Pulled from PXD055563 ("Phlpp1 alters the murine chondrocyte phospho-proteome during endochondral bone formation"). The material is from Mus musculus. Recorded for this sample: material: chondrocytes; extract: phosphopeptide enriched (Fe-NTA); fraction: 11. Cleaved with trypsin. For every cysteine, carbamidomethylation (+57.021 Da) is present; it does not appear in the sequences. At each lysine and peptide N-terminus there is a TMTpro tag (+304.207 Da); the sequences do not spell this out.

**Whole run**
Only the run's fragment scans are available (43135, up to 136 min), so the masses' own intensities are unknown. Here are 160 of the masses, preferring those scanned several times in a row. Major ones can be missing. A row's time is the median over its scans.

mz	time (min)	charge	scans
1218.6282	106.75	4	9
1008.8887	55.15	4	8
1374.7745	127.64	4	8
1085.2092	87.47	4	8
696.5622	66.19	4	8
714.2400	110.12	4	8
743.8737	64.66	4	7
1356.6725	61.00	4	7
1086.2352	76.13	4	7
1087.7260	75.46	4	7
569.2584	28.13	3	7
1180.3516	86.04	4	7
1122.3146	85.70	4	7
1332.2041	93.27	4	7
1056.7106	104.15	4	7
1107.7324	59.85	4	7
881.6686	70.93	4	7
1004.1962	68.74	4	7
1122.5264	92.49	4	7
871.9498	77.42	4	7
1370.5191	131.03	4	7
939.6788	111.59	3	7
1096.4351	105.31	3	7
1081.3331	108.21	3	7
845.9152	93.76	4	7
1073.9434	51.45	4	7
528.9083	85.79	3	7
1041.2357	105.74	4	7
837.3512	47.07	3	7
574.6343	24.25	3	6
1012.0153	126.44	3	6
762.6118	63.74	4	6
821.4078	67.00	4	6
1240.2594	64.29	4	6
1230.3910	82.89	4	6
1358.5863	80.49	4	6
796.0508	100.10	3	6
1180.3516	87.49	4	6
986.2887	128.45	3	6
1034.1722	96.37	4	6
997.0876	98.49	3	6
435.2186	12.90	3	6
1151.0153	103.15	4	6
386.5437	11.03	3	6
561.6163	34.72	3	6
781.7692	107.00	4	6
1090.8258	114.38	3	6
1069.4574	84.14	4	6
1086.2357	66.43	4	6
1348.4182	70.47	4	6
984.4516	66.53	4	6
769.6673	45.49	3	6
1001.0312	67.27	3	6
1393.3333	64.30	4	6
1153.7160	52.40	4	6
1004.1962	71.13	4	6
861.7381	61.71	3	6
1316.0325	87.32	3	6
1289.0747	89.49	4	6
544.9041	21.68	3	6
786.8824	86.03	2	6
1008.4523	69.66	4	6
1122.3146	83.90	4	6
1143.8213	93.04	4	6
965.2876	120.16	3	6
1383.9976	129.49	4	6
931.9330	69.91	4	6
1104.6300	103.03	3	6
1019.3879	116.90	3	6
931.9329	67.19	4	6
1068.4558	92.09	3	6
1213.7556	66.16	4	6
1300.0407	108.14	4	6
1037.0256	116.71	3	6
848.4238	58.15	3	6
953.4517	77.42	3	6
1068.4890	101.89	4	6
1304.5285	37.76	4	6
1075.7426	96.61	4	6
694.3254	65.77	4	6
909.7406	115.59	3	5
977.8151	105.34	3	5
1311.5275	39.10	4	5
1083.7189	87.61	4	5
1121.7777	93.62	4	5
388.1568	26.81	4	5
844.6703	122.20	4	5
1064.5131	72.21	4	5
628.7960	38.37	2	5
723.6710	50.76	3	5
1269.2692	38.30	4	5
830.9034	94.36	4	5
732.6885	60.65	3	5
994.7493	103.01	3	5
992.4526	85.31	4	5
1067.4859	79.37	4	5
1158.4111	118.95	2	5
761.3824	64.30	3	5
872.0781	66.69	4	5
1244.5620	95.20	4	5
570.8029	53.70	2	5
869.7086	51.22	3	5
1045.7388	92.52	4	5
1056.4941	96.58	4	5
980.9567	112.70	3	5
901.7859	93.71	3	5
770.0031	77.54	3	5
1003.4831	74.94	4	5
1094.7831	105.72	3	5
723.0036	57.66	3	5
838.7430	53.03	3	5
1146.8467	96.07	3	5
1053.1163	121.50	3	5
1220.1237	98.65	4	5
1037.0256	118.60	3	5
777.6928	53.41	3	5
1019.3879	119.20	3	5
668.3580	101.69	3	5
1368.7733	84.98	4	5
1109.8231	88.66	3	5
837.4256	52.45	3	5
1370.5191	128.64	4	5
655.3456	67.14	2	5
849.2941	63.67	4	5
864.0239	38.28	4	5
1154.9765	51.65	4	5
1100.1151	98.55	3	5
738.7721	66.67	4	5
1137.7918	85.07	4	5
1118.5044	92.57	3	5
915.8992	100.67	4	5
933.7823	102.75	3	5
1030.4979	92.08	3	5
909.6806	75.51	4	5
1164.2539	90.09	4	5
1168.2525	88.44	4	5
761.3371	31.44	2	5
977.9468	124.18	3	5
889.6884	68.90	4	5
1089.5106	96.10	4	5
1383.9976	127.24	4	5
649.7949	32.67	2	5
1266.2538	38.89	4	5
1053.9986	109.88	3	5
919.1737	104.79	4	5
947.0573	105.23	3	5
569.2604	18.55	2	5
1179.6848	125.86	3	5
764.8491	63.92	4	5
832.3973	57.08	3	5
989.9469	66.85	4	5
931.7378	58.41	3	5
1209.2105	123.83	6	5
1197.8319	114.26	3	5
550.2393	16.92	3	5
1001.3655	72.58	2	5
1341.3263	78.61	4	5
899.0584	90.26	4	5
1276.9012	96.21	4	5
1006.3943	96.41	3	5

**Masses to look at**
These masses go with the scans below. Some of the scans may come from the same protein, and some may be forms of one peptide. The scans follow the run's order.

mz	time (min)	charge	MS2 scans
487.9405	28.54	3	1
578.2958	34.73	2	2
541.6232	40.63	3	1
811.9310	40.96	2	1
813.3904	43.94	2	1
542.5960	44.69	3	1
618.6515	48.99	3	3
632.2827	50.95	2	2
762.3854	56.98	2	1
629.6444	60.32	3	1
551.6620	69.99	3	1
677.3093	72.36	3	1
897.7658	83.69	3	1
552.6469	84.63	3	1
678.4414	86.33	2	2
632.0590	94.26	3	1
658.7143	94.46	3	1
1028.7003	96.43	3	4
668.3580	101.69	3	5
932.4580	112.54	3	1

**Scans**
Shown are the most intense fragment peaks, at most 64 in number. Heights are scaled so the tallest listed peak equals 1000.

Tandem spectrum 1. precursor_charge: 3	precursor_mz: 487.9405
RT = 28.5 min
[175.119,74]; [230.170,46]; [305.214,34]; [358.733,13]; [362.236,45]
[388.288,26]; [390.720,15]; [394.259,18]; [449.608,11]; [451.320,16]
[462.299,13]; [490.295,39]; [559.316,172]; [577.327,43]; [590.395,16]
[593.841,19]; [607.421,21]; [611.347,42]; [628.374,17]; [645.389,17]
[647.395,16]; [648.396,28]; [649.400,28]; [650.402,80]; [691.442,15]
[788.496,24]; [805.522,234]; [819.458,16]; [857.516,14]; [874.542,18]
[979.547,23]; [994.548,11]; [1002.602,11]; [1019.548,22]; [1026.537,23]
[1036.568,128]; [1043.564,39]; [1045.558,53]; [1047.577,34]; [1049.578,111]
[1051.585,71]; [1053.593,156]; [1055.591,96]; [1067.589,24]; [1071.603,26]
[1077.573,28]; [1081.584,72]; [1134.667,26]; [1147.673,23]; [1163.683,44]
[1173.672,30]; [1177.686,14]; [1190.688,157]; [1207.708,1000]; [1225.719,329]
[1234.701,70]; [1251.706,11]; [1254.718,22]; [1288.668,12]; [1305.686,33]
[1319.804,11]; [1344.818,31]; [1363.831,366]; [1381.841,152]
Hits:
  GQS[Phospho]PTKR, near certain
Fragment matches: y(1) = 175.119; cleaved tag = 305.214; b(1) = 362.236; y(4)-H2O++ = 394.259; a(2) = 462.299; b(2) = 490.295; b(3)-H3PO4 = 559.316; y(2)-NH3 = 590.395; y(2) = 607.421; y(3)-NH3 = 691.442; y(4)-NH3 = 788.496; y(4) = 805.522; y(5)-H3PO4 = 874.542; y(6)-H3PO4 = 1002.602

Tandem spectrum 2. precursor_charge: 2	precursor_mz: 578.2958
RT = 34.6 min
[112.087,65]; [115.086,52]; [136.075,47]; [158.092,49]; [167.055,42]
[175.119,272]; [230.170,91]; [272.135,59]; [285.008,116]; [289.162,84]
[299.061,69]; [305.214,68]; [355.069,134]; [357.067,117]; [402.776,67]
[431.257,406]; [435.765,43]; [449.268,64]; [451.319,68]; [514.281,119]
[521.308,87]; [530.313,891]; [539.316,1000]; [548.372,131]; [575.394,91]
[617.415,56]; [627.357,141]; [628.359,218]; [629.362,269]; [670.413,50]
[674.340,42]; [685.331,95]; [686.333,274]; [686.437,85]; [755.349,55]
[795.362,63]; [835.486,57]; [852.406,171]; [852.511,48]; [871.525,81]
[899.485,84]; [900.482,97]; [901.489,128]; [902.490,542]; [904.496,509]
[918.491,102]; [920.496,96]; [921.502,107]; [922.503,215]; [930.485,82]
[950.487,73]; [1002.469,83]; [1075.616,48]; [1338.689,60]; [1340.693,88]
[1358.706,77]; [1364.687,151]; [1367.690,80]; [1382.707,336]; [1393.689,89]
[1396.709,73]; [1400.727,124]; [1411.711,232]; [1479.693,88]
Hits:
  GS[Phospho]PQINR, near certain
Fragment matches: imm. R-NH3 = 112.087; y(1)-NH3 = 158.092; y(1) = 175.119; y(2)-NH3 = 272.135; y(2) = 289.162; cleaved tag = 305.214; b(2)-H3PO4 = 431.257; y(4) = 530.313; y(5) = 627.357

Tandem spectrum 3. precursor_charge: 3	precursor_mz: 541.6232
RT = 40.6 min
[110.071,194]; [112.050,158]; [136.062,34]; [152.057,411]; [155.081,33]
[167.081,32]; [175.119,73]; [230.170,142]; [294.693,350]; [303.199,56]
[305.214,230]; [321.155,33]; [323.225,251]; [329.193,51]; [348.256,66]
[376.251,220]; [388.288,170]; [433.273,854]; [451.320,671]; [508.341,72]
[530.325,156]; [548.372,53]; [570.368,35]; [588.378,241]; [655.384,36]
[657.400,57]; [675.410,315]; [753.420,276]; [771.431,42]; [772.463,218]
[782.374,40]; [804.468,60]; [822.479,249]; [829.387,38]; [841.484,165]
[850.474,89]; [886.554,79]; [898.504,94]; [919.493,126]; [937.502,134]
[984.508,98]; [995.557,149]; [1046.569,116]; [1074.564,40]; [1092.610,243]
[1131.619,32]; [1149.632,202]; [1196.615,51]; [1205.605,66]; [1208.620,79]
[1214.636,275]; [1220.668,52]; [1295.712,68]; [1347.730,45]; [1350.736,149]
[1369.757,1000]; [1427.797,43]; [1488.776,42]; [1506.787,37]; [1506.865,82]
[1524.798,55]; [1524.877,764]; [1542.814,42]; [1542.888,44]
Hits:
  AGPPGS[Phospho]PSHK, near certain
Fragment matches: imm. H = 110.071; int GP = 155.081; y(2)++ = 294.693; cleaved tag = 305.214; a(1) = 348.256; b(1) = 376.251; b(2) = 433.273; y(1) = 451.320; b(3) = 530.325; y(2)-H2O = 570.368; y(2) = 588.378; y(3)-H2O = 657.400; y(3) = 675.410; b(6)-H3PO4 = 753.420; y(4) = 772.463; y(5)-H3PO4 = 841.484; b(7)-H3PO4 = 850.474; y(6)-H3PO4 = 898.504; b(8)-H3PO4 = 937.502; y(7)-H3PO4 = 995.557; b(9)-H3PO4 = 1074.564; y(8)-H3PO4 = 1092.610; y(9)-H3PO4 = 1149.632

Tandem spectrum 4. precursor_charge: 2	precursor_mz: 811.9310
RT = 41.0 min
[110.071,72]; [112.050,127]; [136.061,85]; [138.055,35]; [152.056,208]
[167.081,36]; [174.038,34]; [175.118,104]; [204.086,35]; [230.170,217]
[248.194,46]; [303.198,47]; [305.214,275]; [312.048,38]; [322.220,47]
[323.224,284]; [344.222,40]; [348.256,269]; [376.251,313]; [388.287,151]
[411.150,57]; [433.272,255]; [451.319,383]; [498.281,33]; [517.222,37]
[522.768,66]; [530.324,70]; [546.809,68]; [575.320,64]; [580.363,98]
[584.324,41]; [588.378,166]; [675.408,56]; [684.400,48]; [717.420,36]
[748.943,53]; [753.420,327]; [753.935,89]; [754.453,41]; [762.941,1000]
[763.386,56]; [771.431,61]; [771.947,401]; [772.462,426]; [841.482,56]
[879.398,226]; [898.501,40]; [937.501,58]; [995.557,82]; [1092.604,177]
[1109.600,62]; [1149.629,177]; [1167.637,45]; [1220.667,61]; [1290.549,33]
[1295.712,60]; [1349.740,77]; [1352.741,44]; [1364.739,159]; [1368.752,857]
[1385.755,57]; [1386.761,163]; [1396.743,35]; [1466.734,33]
Same neutral mass as scan 3, in a different charge state and at about the same time. The peaks in common include scan 3's b(1), b(2), b(3), y(1), y(2), y(3) and y(4).
Hits:
  AGPPGS[Phospho]PSHK, near certain
Fragment matches: imm. H = 110.071; cleaved tag = 305.214; a(1) = 348.256; b(1) = 376.251; b(2) = 433.272; y(1) = 451.319; y(7)-H3PO4++ = 498.281; b(3) = 530.324; y(8)-H3PO4++ = 546.809; y(9)-H3PO4++ = 575.320; y(2) = 588.378; y(3) = 675.408; b(5) = 684.400; b(6)-H3PO4 = 753.420; y(4)-H2O = 754.453; parent-H3PO4++ = 762.941; y(4) = 772.462; y(5)-H3PO4 = 841.482; y(6)-H3PO4 = 898.501; b(8)-H3PO4 = 937.501; y(7)-H3PO4 = 995.557; y(8)-H3PO4 = 1092.604; y(9)-H3PO4 = 1149.629

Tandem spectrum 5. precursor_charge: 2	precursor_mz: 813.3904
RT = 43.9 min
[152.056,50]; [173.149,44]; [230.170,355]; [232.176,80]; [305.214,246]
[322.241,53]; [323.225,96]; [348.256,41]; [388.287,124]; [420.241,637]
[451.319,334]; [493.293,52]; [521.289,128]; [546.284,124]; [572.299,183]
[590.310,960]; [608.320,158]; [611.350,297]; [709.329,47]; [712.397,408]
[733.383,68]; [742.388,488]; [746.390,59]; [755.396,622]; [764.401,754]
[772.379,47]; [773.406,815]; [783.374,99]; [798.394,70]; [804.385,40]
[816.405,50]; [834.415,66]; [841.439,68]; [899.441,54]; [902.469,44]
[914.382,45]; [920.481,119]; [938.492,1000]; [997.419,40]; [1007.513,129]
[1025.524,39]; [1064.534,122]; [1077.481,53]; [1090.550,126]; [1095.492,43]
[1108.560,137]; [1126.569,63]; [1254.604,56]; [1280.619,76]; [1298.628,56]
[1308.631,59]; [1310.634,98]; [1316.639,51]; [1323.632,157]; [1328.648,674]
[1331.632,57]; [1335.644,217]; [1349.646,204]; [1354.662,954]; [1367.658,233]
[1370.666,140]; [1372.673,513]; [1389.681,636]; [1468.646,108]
Hits:
  DTS[Phospho]PETCK, near certain
Fragment matches: cleaved tag = 305.214; b(1) = 420.241; y(1) = 451.319; a(2) = 493.293; b(2) = 521.289; b(3)-H3PO4 = 590.310; y(2) = 611.350; y(3) = 712.397; parent-H3PO4++ = 764.401; parent-H2O++ = 804.385; b(5)-H3PO4 = 816.405; y(4) = 841.439; b(5) = 914.382; y(5)-H2O = 920.481; y(5) = 938.492; b(6)-H2O = 997.419; y(6)-H3PO4 = 1007.513; b(7)-H3PO4 = 1077.481; y(7)-H3PO4 = 1108.560

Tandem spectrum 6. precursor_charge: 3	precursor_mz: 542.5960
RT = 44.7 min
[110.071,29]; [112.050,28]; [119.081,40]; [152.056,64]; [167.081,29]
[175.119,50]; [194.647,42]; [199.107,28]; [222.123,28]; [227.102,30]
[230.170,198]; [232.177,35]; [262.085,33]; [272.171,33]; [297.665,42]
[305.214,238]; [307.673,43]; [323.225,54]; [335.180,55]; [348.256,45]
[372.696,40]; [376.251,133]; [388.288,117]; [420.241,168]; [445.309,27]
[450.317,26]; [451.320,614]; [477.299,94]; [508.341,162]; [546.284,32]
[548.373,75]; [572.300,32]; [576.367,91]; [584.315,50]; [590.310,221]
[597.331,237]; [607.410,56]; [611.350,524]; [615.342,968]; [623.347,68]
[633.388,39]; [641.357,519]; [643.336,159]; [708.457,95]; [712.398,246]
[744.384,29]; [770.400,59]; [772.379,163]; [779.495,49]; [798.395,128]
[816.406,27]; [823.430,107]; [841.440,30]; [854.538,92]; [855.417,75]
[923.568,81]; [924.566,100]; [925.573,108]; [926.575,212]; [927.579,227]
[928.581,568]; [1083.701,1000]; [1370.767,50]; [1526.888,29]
Same neutral mass as scan 5, at another charge. Recurring here: scan 5's b(1), y(1), y(2), y(3) and y(4).
Hits:
  DTS[Phospho]PETCK, likely
  DT[Phospho]SPETCK, long shot
Fragment matches (best match): y(2)-NH3++ = 297.665; cleaved tag = 305.214; b(1) = 420.241; y(1) = 451.320; b(3)-H3PO4 = 590.310; y(2) = 611.350; y(3) = 712.398; b(5)-H3PO4 = 816.406; y(4)-H2O = 823.430; y(4) = 841.440

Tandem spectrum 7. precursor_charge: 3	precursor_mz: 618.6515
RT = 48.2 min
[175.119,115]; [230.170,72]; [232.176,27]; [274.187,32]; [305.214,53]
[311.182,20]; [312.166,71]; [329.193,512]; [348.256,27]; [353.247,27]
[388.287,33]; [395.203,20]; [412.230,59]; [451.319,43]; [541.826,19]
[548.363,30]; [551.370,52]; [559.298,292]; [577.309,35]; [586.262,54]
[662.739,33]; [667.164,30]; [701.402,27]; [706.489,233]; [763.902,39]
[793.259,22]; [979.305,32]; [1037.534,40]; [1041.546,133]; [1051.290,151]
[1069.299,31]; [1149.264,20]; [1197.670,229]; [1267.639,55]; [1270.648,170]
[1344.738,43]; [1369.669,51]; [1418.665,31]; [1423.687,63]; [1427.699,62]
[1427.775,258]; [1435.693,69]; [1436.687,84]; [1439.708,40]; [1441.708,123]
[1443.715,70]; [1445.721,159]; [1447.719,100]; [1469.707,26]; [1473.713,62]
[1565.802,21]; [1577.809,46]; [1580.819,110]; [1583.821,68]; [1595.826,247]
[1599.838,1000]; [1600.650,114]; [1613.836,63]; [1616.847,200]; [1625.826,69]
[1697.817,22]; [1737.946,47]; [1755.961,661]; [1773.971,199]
Hits:
  GSSNKDFT[Phospho]PGR, near certain
Fragment matches: y(1) = 175.119; cleaved tag = 305.214; y(3)-H2O = 311.182; y(3)-NH3 = 312.166; y(3) = 329.193; y(4)-H3PO4 = 412.230; b(5)++ = 541.826; y(5)-H3PO4 = 559.298; b(6) = 1197.670; b(7) = 1344.738; b(8)-H3PO4 = 1427.775

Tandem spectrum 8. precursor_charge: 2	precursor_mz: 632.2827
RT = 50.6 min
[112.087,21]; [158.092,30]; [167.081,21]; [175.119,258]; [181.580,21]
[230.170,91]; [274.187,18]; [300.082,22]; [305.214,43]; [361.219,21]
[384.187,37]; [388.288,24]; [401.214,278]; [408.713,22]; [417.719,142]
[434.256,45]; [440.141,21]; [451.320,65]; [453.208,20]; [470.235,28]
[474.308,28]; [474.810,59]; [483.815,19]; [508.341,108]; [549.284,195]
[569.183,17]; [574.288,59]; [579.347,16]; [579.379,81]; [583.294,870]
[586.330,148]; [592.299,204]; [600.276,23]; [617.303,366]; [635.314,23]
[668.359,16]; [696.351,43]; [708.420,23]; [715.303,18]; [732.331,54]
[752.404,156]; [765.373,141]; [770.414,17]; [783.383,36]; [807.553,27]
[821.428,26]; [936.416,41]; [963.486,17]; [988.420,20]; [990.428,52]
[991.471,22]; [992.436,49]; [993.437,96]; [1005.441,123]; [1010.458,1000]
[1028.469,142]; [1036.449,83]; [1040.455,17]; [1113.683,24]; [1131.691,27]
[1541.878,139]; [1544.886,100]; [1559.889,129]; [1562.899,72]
Hits:
  EDFS[Phospho]PER, toss-up
Fragment matches: imm. R-NH3 = 112.087; y(1)-NH3 = 158.092; y(1) = 175.119; cleaved tag = 305.214; y(3)-NH3 = 384.187; y(3) = 401.214; b(1) = 434.256; y(4)-H3PO4 = 470.235; b(2) = 549.284; parent-H3PO4++ = 583.294; y(5)-H3PO4 = 617.303; a(3) = 668.359; b(3) = 696.351; y(6)-H3PO4 = 732.331; b(4)-H3PO4 = 765.373; b(6)-H3PO4 = 991.471

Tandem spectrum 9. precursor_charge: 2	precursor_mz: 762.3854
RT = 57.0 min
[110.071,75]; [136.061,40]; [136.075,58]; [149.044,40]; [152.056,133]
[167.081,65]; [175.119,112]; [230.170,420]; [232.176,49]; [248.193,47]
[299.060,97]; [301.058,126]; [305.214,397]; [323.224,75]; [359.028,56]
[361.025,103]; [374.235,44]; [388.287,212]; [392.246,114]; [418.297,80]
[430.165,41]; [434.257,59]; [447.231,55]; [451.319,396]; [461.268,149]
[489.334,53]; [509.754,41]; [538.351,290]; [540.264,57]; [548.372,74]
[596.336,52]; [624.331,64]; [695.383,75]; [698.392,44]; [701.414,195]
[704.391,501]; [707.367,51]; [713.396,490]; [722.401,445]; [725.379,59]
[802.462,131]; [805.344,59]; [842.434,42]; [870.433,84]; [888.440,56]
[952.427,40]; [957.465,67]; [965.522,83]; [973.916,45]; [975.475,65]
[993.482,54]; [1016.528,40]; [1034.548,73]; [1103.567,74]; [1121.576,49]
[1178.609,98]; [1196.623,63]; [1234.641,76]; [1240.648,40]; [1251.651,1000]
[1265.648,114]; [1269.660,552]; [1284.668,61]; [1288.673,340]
Hits:
  SS[Phospho]YTYSK, near certain
Fragment matches: imm. Y = 136.075; cleaved tag = 305.214; b(1) = 392.246; y(1) = 451.319; b(2)-H3PO4 = 461.268; y(2) = 538.351; b(3)-H3PO4 = 624.331; y(3) = 701.414; parent-H3PO4++ = 713.396; b(4)-H3PO4 = 725.379; y(4) = 802.462; b(4)-H2O = 805.344; b(5)-H3PO4 = 888.440; y(5) = 965.522; b(6)-H3PO4 = 975.475; y(6)-H3PO4 = 1034.548

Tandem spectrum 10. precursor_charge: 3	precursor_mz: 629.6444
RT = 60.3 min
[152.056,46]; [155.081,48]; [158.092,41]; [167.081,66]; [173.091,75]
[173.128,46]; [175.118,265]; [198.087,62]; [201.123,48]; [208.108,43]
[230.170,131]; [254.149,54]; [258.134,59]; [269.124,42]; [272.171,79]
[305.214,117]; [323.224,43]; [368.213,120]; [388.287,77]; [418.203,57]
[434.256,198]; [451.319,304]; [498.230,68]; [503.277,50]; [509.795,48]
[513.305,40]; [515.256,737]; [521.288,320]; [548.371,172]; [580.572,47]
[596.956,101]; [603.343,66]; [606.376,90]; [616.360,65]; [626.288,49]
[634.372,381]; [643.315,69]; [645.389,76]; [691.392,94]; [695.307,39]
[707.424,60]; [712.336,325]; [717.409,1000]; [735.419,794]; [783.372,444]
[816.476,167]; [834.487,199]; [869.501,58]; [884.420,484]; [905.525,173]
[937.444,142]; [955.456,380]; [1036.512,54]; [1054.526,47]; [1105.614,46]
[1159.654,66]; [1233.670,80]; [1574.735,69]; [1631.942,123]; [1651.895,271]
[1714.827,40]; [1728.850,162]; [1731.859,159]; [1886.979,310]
Hits:
  ESLTVATAS[Phospho]QPGADR, near certain
Fragment matches: int PG = 155.081; y(1)-NH3 = 158.092; int AT = 173.091; int SL-CO = 173.128; y(1) = 175.118; int SL = 201.123; y(5)++ = 258.134; cleaved tag = 305.214; y(4) = 418.203; b(1) = 434.256; y(5)-NH3 = 498.230; b(2)-H2O = 503.277; y(5) = 515.256; b(2) = 521.288; a(3) = 606.376; b(3)-H2O = 616.360; y(6)-NH3 = 626.288; b(3) = 634.372; y(6) = 643.315; a(4) = 707.424; y(7)-H3PO4 = 712.336; b(4)-H2O = 717.409; b(4) = 735.419; y(8)-H3PO4 = 783.372; b(5)-H2O = 816.476; b(5) = 834.487; y(9)-H3PO4 = 884.420; b(6) = 905.525; y(10)-H3PO4 = 955.456; y(11)-H3PO4 = 1054.526

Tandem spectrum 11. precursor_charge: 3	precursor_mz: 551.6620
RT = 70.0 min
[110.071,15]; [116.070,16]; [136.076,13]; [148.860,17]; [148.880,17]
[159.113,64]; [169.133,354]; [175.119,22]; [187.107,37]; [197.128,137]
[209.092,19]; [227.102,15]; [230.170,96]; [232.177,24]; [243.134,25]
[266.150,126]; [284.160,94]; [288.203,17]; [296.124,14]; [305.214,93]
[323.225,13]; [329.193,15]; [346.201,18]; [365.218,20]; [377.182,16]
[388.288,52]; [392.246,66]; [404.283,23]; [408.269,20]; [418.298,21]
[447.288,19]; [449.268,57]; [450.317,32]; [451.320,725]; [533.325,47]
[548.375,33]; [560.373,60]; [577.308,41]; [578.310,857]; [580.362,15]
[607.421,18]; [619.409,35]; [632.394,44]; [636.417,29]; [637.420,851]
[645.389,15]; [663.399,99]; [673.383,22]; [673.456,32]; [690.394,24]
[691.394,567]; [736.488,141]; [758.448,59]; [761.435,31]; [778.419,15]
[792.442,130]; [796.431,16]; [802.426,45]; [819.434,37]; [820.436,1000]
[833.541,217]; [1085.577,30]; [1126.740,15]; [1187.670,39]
Hits:
  SGEIEPVSVK, near certain
Fragment matches: int VS-CO = 159.113; int PV-CO = 169.133; int VS = 187.107; int PV = 197.128; int EP-H2O = 209.092; int EP = 227.102; int EI = 243.134; int PVS-H2O = 266.150; int PVS = 284.160; cleaved tag = 305.214; b(1) = 392.246; y(5)-H2O++ = 408.269; b(2) = 449.268; y(1) = 451.320; b(3) = 578.310; y(3)-H2O = 619.409; y(3) = 637.420; a(4) = 663.399; b(4)-H2O = 673.383; b(4) = 691.394; y(4) = 736.488; a(5) = 792.442; b(5)-H2O = 802.426; b(5) = 820.436; y(5) = 833.541; b(8)-H2O = 1085.577

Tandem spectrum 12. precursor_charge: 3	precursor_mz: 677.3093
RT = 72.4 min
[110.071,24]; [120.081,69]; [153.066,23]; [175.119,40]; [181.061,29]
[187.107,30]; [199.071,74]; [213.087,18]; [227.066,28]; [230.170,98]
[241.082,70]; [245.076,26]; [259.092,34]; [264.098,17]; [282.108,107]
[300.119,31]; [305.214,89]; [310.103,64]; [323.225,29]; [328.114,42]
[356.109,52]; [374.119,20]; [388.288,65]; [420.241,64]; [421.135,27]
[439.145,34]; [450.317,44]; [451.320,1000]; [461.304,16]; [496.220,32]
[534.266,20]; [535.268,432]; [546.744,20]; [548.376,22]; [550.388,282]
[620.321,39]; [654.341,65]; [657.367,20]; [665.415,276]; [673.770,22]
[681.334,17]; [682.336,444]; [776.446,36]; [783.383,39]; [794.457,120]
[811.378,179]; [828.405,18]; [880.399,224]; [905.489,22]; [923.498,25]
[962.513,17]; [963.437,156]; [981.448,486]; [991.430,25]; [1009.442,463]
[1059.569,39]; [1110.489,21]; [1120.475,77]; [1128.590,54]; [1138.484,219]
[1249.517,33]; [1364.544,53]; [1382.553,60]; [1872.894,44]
Hits:
  DDFES[Phospho]EEEDVK, near certain
Fragment matches: imm. F = 120.081; int ED-H2O = 227.066; int EE-H2O = 241.082; int ED = 245.076; int EE = 259.092; cleaved tag = 305.214; int EED-H2O = 356.109; int EED = 374.119; b(1) = 420.241; y(1) = 451.320; b(2) = 535.268; y(2) = 550.388; a(3) = 654.341; y(3) = 665.415; b(3) = 682.336; y(4)-H2O = 776.446; a(4) = 783.383; y(4) = 794.457; b(4) = 811.378; b(5)-H3PO4 = 880.399; y(5)-H2O = 905.489; y(5) = 923.498; b(6)-H3PO4 = 1009.442; b(7)-H3PO4 = 1138.484; b(9)-H3PO4 = 1382.553

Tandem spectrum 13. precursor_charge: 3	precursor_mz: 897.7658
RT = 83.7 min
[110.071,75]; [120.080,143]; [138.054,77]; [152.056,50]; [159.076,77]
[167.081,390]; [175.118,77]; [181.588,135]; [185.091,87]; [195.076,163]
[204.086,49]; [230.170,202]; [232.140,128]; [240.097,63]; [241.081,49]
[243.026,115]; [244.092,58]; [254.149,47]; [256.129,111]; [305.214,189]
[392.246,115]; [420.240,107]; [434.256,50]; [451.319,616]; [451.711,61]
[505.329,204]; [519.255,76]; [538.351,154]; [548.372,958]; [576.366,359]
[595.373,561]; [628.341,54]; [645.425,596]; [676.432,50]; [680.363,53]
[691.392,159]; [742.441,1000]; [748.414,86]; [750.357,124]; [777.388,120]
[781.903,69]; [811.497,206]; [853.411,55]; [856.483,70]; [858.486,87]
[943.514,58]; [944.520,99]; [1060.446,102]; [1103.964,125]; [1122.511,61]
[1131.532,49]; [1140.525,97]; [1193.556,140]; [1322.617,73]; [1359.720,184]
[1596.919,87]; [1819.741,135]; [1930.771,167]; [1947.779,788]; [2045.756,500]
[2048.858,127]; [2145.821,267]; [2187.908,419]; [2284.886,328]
Hits: unknown

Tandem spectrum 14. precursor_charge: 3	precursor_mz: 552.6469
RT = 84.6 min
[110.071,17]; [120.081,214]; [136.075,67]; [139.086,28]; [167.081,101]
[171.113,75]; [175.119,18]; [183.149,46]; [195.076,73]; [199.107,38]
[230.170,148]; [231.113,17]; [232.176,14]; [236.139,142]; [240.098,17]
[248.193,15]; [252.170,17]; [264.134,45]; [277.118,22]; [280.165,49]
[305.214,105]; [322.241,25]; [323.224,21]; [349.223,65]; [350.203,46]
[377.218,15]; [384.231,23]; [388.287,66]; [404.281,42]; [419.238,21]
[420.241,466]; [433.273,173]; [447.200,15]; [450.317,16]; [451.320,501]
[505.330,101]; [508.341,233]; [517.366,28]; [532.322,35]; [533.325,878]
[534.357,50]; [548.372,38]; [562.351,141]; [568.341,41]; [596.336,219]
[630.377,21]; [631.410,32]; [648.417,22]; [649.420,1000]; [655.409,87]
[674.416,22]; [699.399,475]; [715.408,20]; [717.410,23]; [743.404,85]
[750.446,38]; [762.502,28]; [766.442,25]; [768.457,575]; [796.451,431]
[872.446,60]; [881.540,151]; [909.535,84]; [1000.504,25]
Hits:
  DLPS[Phospho]PLPTK, near certain
Fragment matches: int PT-CO = 171.113; int PT = 199.107; cleaved tag = 305.214; b(1) = 420.241; y(1) = 451.320; a(2) = 505.330; b(2) = 533.325; y(2)-H2O = 534.357; b(3) = 630.377; y(3)-H2O = 631.410; y(3) = 649.420; b(4)-H3PO4 = 699.399; y(4) = 762.502; b(5)-H3PO4 = 796.451; b(6)-H3PO4 = 909.535

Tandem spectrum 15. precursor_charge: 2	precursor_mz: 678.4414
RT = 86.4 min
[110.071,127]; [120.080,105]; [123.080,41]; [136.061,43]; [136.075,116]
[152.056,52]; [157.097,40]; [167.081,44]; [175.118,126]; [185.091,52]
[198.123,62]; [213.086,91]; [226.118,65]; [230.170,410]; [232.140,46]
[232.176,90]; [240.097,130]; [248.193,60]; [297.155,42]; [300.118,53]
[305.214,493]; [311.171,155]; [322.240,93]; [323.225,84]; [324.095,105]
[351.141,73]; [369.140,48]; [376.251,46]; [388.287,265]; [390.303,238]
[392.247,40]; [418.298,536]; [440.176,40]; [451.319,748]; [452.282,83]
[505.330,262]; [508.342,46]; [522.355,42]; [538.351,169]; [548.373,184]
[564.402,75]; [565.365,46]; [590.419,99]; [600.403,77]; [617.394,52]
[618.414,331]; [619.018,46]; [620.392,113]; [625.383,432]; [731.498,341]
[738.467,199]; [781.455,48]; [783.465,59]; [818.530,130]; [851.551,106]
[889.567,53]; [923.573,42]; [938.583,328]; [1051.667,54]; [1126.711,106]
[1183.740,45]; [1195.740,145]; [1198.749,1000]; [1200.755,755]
Hits:
  ISLISSK, near certain
Fragment matches: cleaved tag = 305.214; a(1) = 390.303; b(1) = 418.298; y(1) = 451.319; b(2) = 505.330; y(2) = 538.351; a(3) = 590.419; b(3)-H2O = 600.403; b(3) = 618.414; y(3) = 625.383; b(4) = 731.498; y(4) = 738.467; b(5) = 818.530; y(5) = 851.551; y(6) = 938.583

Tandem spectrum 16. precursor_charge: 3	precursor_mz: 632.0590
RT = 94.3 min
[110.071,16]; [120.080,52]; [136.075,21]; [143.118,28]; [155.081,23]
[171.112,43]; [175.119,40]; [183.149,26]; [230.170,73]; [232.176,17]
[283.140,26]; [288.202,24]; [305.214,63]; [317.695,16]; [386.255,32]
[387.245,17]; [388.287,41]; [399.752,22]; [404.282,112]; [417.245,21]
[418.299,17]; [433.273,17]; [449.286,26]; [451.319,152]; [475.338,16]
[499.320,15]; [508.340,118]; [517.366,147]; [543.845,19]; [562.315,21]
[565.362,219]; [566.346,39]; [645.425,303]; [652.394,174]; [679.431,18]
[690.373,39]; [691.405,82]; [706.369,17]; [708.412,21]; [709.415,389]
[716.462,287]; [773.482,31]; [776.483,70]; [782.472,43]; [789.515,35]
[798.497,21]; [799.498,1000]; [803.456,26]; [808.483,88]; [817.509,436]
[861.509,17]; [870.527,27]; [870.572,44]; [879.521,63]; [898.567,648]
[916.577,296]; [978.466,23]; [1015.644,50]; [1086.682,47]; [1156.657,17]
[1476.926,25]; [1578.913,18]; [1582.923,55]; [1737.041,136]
Hits:
  VLQATVVAVGSGGK, near certain
Fragment matches: int VA-CO = 143.118; int VA = 171.112; cleaved tag = 305.214; y(4)-H2O++ = 317.695; b(1) = 404.282; y(1) = 451.319; y(2) = 508.340; b(2) = 517.366; y(3) = 565.362; b(3) = 645.425; y(4) = 652.394; y(5)-H2O = 691.405; y(5) = 709.415; b(4) = 716.462; a(5) = 789.515; b(5)-H2O = 799.498; y(6) = 808.483; b(5) = 817.509; y(7)-H2O = 861.509; y(7) = 879.521; b(6)-H2O = 898.567; b(6) = 916.577; b(7) = 1015.644; b(8) = 1086.682

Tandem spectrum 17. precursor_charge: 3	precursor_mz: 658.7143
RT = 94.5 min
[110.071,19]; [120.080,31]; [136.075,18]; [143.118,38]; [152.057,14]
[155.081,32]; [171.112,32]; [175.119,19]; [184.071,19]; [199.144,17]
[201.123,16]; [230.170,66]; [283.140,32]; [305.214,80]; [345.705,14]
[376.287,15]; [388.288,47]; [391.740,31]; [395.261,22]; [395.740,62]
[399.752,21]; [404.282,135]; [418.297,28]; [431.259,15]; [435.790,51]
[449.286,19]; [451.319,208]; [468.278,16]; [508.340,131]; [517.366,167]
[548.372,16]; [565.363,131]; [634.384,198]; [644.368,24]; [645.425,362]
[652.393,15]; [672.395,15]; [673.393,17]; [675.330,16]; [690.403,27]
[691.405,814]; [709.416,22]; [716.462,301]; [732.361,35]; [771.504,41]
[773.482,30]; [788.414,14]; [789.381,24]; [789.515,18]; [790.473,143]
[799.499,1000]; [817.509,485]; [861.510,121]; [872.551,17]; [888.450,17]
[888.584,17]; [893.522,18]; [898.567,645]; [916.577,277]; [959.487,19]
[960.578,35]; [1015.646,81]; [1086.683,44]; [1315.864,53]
Relative to scan 16, the neutral mass is about 79.97 Da heavier. Shared peaks include scan 16's b(4), b(5), b(6), b(7), b(8), y(1), y(2) and y(3). Shifted by that mass: that scan's y(4) to 732.361, y(5) to 789.381, y(6) to 888.450, y(7) to 959.487.
Hits:
  VLQATVVAVGS[Phospho]GGK, near certain
Fragment matches: int VA-CO = 143.118; int VA = 171.112; int VV = 199.144; int TV = 201.123; cleaved tag = 305.214; a(1) = 376.287; y(6)-H3PO4++ = 395.740; b(1) = 404.282; y(7)-H3PO4++ = 431.259; y(1) = 451.319; y(2) = 508.340; b(2) = 517.366; y(3) = 565.363; y(4)-H3PO4 = 634.384; b(3) = 645.425; y(5)-H3PO4 = 691.405; b(4) = 716.462; y(4) = 732.361; y(5) = 789.381; a(5) = 789.515; y(6)-H3PO4 = 790.473; b(5)-H2O = 799.499; b(5) = 817.509; y(7)-H3PO4 = 861.510; y(6) = 888.450; a(6) = 888.584; b(6)-H2O = 898.567; b(6) = 916.577; y(7) = 959.487; y(8)-H3PO4 = 960.578; b(7) = 1015.646; b(8) = 1086.683

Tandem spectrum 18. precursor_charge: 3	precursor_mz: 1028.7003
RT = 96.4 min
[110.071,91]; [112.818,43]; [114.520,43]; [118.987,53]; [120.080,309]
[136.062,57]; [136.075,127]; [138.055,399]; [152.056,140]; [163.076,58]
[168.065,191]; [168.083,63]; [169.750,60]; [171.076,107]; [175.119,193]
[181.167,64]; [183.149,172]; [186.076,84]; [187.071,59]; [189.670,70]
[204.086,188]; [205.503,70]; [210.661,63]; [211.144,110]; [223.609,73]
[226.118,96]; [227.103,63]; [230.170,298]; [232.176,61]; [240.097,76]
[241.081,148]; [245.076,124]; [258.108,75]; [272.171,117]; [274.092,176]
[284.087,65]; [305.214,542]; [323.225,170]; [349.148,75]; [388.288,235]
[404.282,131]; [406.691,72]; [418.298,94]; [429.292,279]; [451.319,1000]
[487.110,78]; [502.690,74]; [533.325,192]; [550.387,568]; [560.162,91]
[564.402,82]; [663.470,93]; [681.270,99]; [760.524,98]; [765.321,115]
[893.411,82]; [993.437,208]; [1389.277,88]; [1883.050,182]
Hits: unassigned

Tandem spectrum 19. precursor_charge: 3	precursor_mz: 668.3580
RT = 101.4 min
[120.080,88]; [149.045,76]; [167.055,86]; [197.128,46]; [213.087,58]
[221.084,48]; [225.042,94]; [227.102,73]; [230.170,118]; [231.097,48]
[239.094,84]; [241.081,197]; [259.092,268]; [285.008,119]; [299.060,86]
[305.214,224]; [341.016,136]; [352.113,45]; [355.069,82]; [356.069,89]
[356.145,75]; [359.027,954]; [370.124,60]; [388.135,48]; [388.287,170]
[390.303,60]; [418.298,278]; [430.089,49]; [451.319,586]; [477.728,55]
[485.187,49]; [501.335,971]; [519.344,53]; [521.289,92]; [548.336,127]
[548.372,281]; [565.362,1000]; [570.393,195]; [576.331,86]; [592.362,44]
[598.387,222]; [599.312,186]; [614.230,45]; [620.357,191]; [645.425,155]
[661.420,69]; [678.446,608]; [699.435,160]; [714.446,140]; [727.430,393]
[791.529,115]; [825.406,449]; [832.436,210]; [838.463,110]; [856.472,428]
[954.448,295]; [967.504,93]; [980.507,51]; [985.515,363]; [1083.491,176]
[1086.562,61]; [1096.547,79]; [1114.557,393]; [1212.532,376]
Hits:
  LT[Phospho]PEEEEILNK, near certain
Fragment matches: int PE = 227.102; int EE-CO = 231.097; int EE-H2O = 241.081; int EE = 259.092; cleaved tag = 305.214; int PEE = 356.145; int EEE-H2O = 370.124; int EEE = 388.135; a(1) = 390.303; b(1) = 418.298; y(1) = 451.319; int PEEE = 485.187; b(2)-H3PO4 = 501.335; y(2)-NH3 = 548.336; y(2) = 565.362; b(3)-H3PO4 = 598.387; b(2) = 599.312; int PEEEE = 614.230; y(3)-NH3 = 661.420; y(3) = 678.446; b(4)-H3PO4 = 727.430; y(4) = 791.529; b(4) = 825.406; b(5)-H3PO4 = 856.472; b(5) = 954.448; b(6)-H3PO4 = 985.515; b(6) = 1083.491; b(7)-H3PO4 = 1114.557; b(7) = 1212.532

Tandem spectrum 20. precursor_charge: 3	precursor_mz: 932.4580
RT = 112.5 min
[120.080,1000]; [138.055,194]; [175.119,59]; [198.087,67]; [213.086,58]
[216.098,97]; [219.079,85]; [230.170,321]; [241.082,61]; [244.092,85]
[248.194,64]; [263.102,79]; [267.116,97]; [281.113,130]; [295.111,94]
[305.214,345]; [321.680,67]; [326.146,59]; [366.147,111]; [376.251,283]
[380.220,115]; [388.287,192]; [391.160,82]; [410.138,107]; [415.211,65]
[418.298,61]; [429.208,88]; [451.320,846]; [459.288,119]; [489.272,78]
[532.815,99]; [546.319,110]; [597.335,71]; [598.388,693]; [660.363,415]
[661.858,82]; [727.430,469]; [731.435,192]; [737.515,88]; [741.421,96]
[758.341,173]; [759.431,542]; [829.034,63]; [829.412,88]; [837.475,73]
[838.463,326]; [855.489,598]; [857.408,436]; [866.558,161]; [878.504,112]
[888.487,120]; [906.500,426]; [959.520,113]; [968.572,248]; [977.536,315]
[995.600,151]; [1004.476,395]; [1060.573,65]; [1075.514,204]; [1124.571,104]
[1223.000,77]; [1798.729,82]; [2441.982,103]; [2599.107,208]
Hits:
  ATS[Phospho]NVFAM[Oxidation]FDQSQIQEFK, toss-up
  AT[Phospho]SNVFAM[Oxidation]FDQSQIQEFK, toss-up
Fragment matches (best match): imm. F = 120.080; int QS-H2O = 198.087; int QS = 216.098; int AM[Oxidation] = 219.079; int DQ = 244.092; int FD = 263.102; int M[Oxidation]F-CO = 267.116; int M[Oxidation]F = 295.111; cleaved tag = 305.214; int FAM[Oxidation] = 366.147; b(1) = 376.251; int FDQ = 391.160; int M[Oxidation]FD = 410.138; y(1) = 451.320; b(2)-H2O = 459.288; b(3)-H3PO4 = 546.319; y(2) = 598.388; b(4)-H3PO4 = 660.363; y(3) = 727.430; b(4) = 758.341; b(5)-H3PO4 = 759.431; a(5) = 829.412; y(4)-H2O = 837.475; y(4)-NH3 = 838.463; y(4) = 855.489; b(5) = 857.408; b(6)-H3PO4 = 906.500; y(5) = 968.572; b(7)-H3PO4 = 977.536; b(6) = 1004.476; b(7) = 1075.514; b(8)-H3PO4 = 1124.571

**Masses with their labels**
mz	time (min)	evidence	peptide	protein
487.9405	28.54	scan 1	GQS[Phospho]PTKR	Rbbp6
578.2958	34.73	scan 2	GS[Phospho]PQINR	Tmcc1
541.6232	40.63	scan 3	AGPPGS[Phospho]PSHK	Znf106
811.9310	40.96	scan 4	AGPPGS[Phospho]PSHK	Znf106
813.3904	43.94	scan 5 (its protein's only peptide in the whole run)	DTS[Phospho]PETCK	Dhx57 (rests on one peptide)
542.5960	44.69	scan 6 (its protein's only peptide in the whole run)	DTS[Phospho]PETCK (site uncertain)	Dhx57 (rests on one peptide)
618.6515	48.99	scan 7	GSSNKDFT[Phospho]PGR	Rbbp6
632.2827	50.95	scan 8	EDFS[Phospho]PER (uncertain)	Rbbp6, if the peptide is right
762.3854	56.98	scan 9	SS[Phospho]YTYSK	Rbbp6
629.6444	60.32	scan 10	ESLTVATAS[Phospho]QPGADR	Rbbp6
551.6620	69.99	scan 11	SGEIEPVSVK	Hspe1
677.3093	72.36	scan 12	DDFES[Phospho]EEEDVK	Rbbp6
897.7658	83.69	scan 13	unknown	-
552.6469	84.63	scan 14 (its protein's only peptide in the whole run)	DLPS[Phospho]PLPTK	Csdc2 (rests on one peptide)
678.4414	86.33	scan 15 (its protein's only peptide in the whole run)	ISLISSK	Ikbip (or a close relative) (rests on one peptide)
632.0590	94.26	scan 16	VLQATVVAVGSGGK	Hspe1
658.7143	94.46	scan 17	VLQATVVAVGS[Phospho]GGK	Hspe1
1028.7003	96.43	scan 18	unknown	-
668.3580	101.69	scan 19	LT[Phospho]PEEEEILNK	Rps8
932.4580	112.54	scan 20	ATS[Phospho]NVFAM[Oxidation]FDQSQIQEFK (site uncertain)	Myl12b (or a close relative)

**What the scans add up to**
- Scans 1, 7, 9, 10 and 12: 5 peptides of E3 ubiquitin-protein ligase RBBP6 (Rbbp6, P97868). These scans cover residues 699-705, 779-785, 1325-1335, 1462-1472 and 1675-1689 of its 1790 residues. Scan 8 may belong here too.
- Scans 11, 16 and 17: 2 peptides of 10 kDa heat shock protein, mitochondrial (Hspe1, Q64433). These scans cover residues 41-54 and 57-66 of its 102 residues.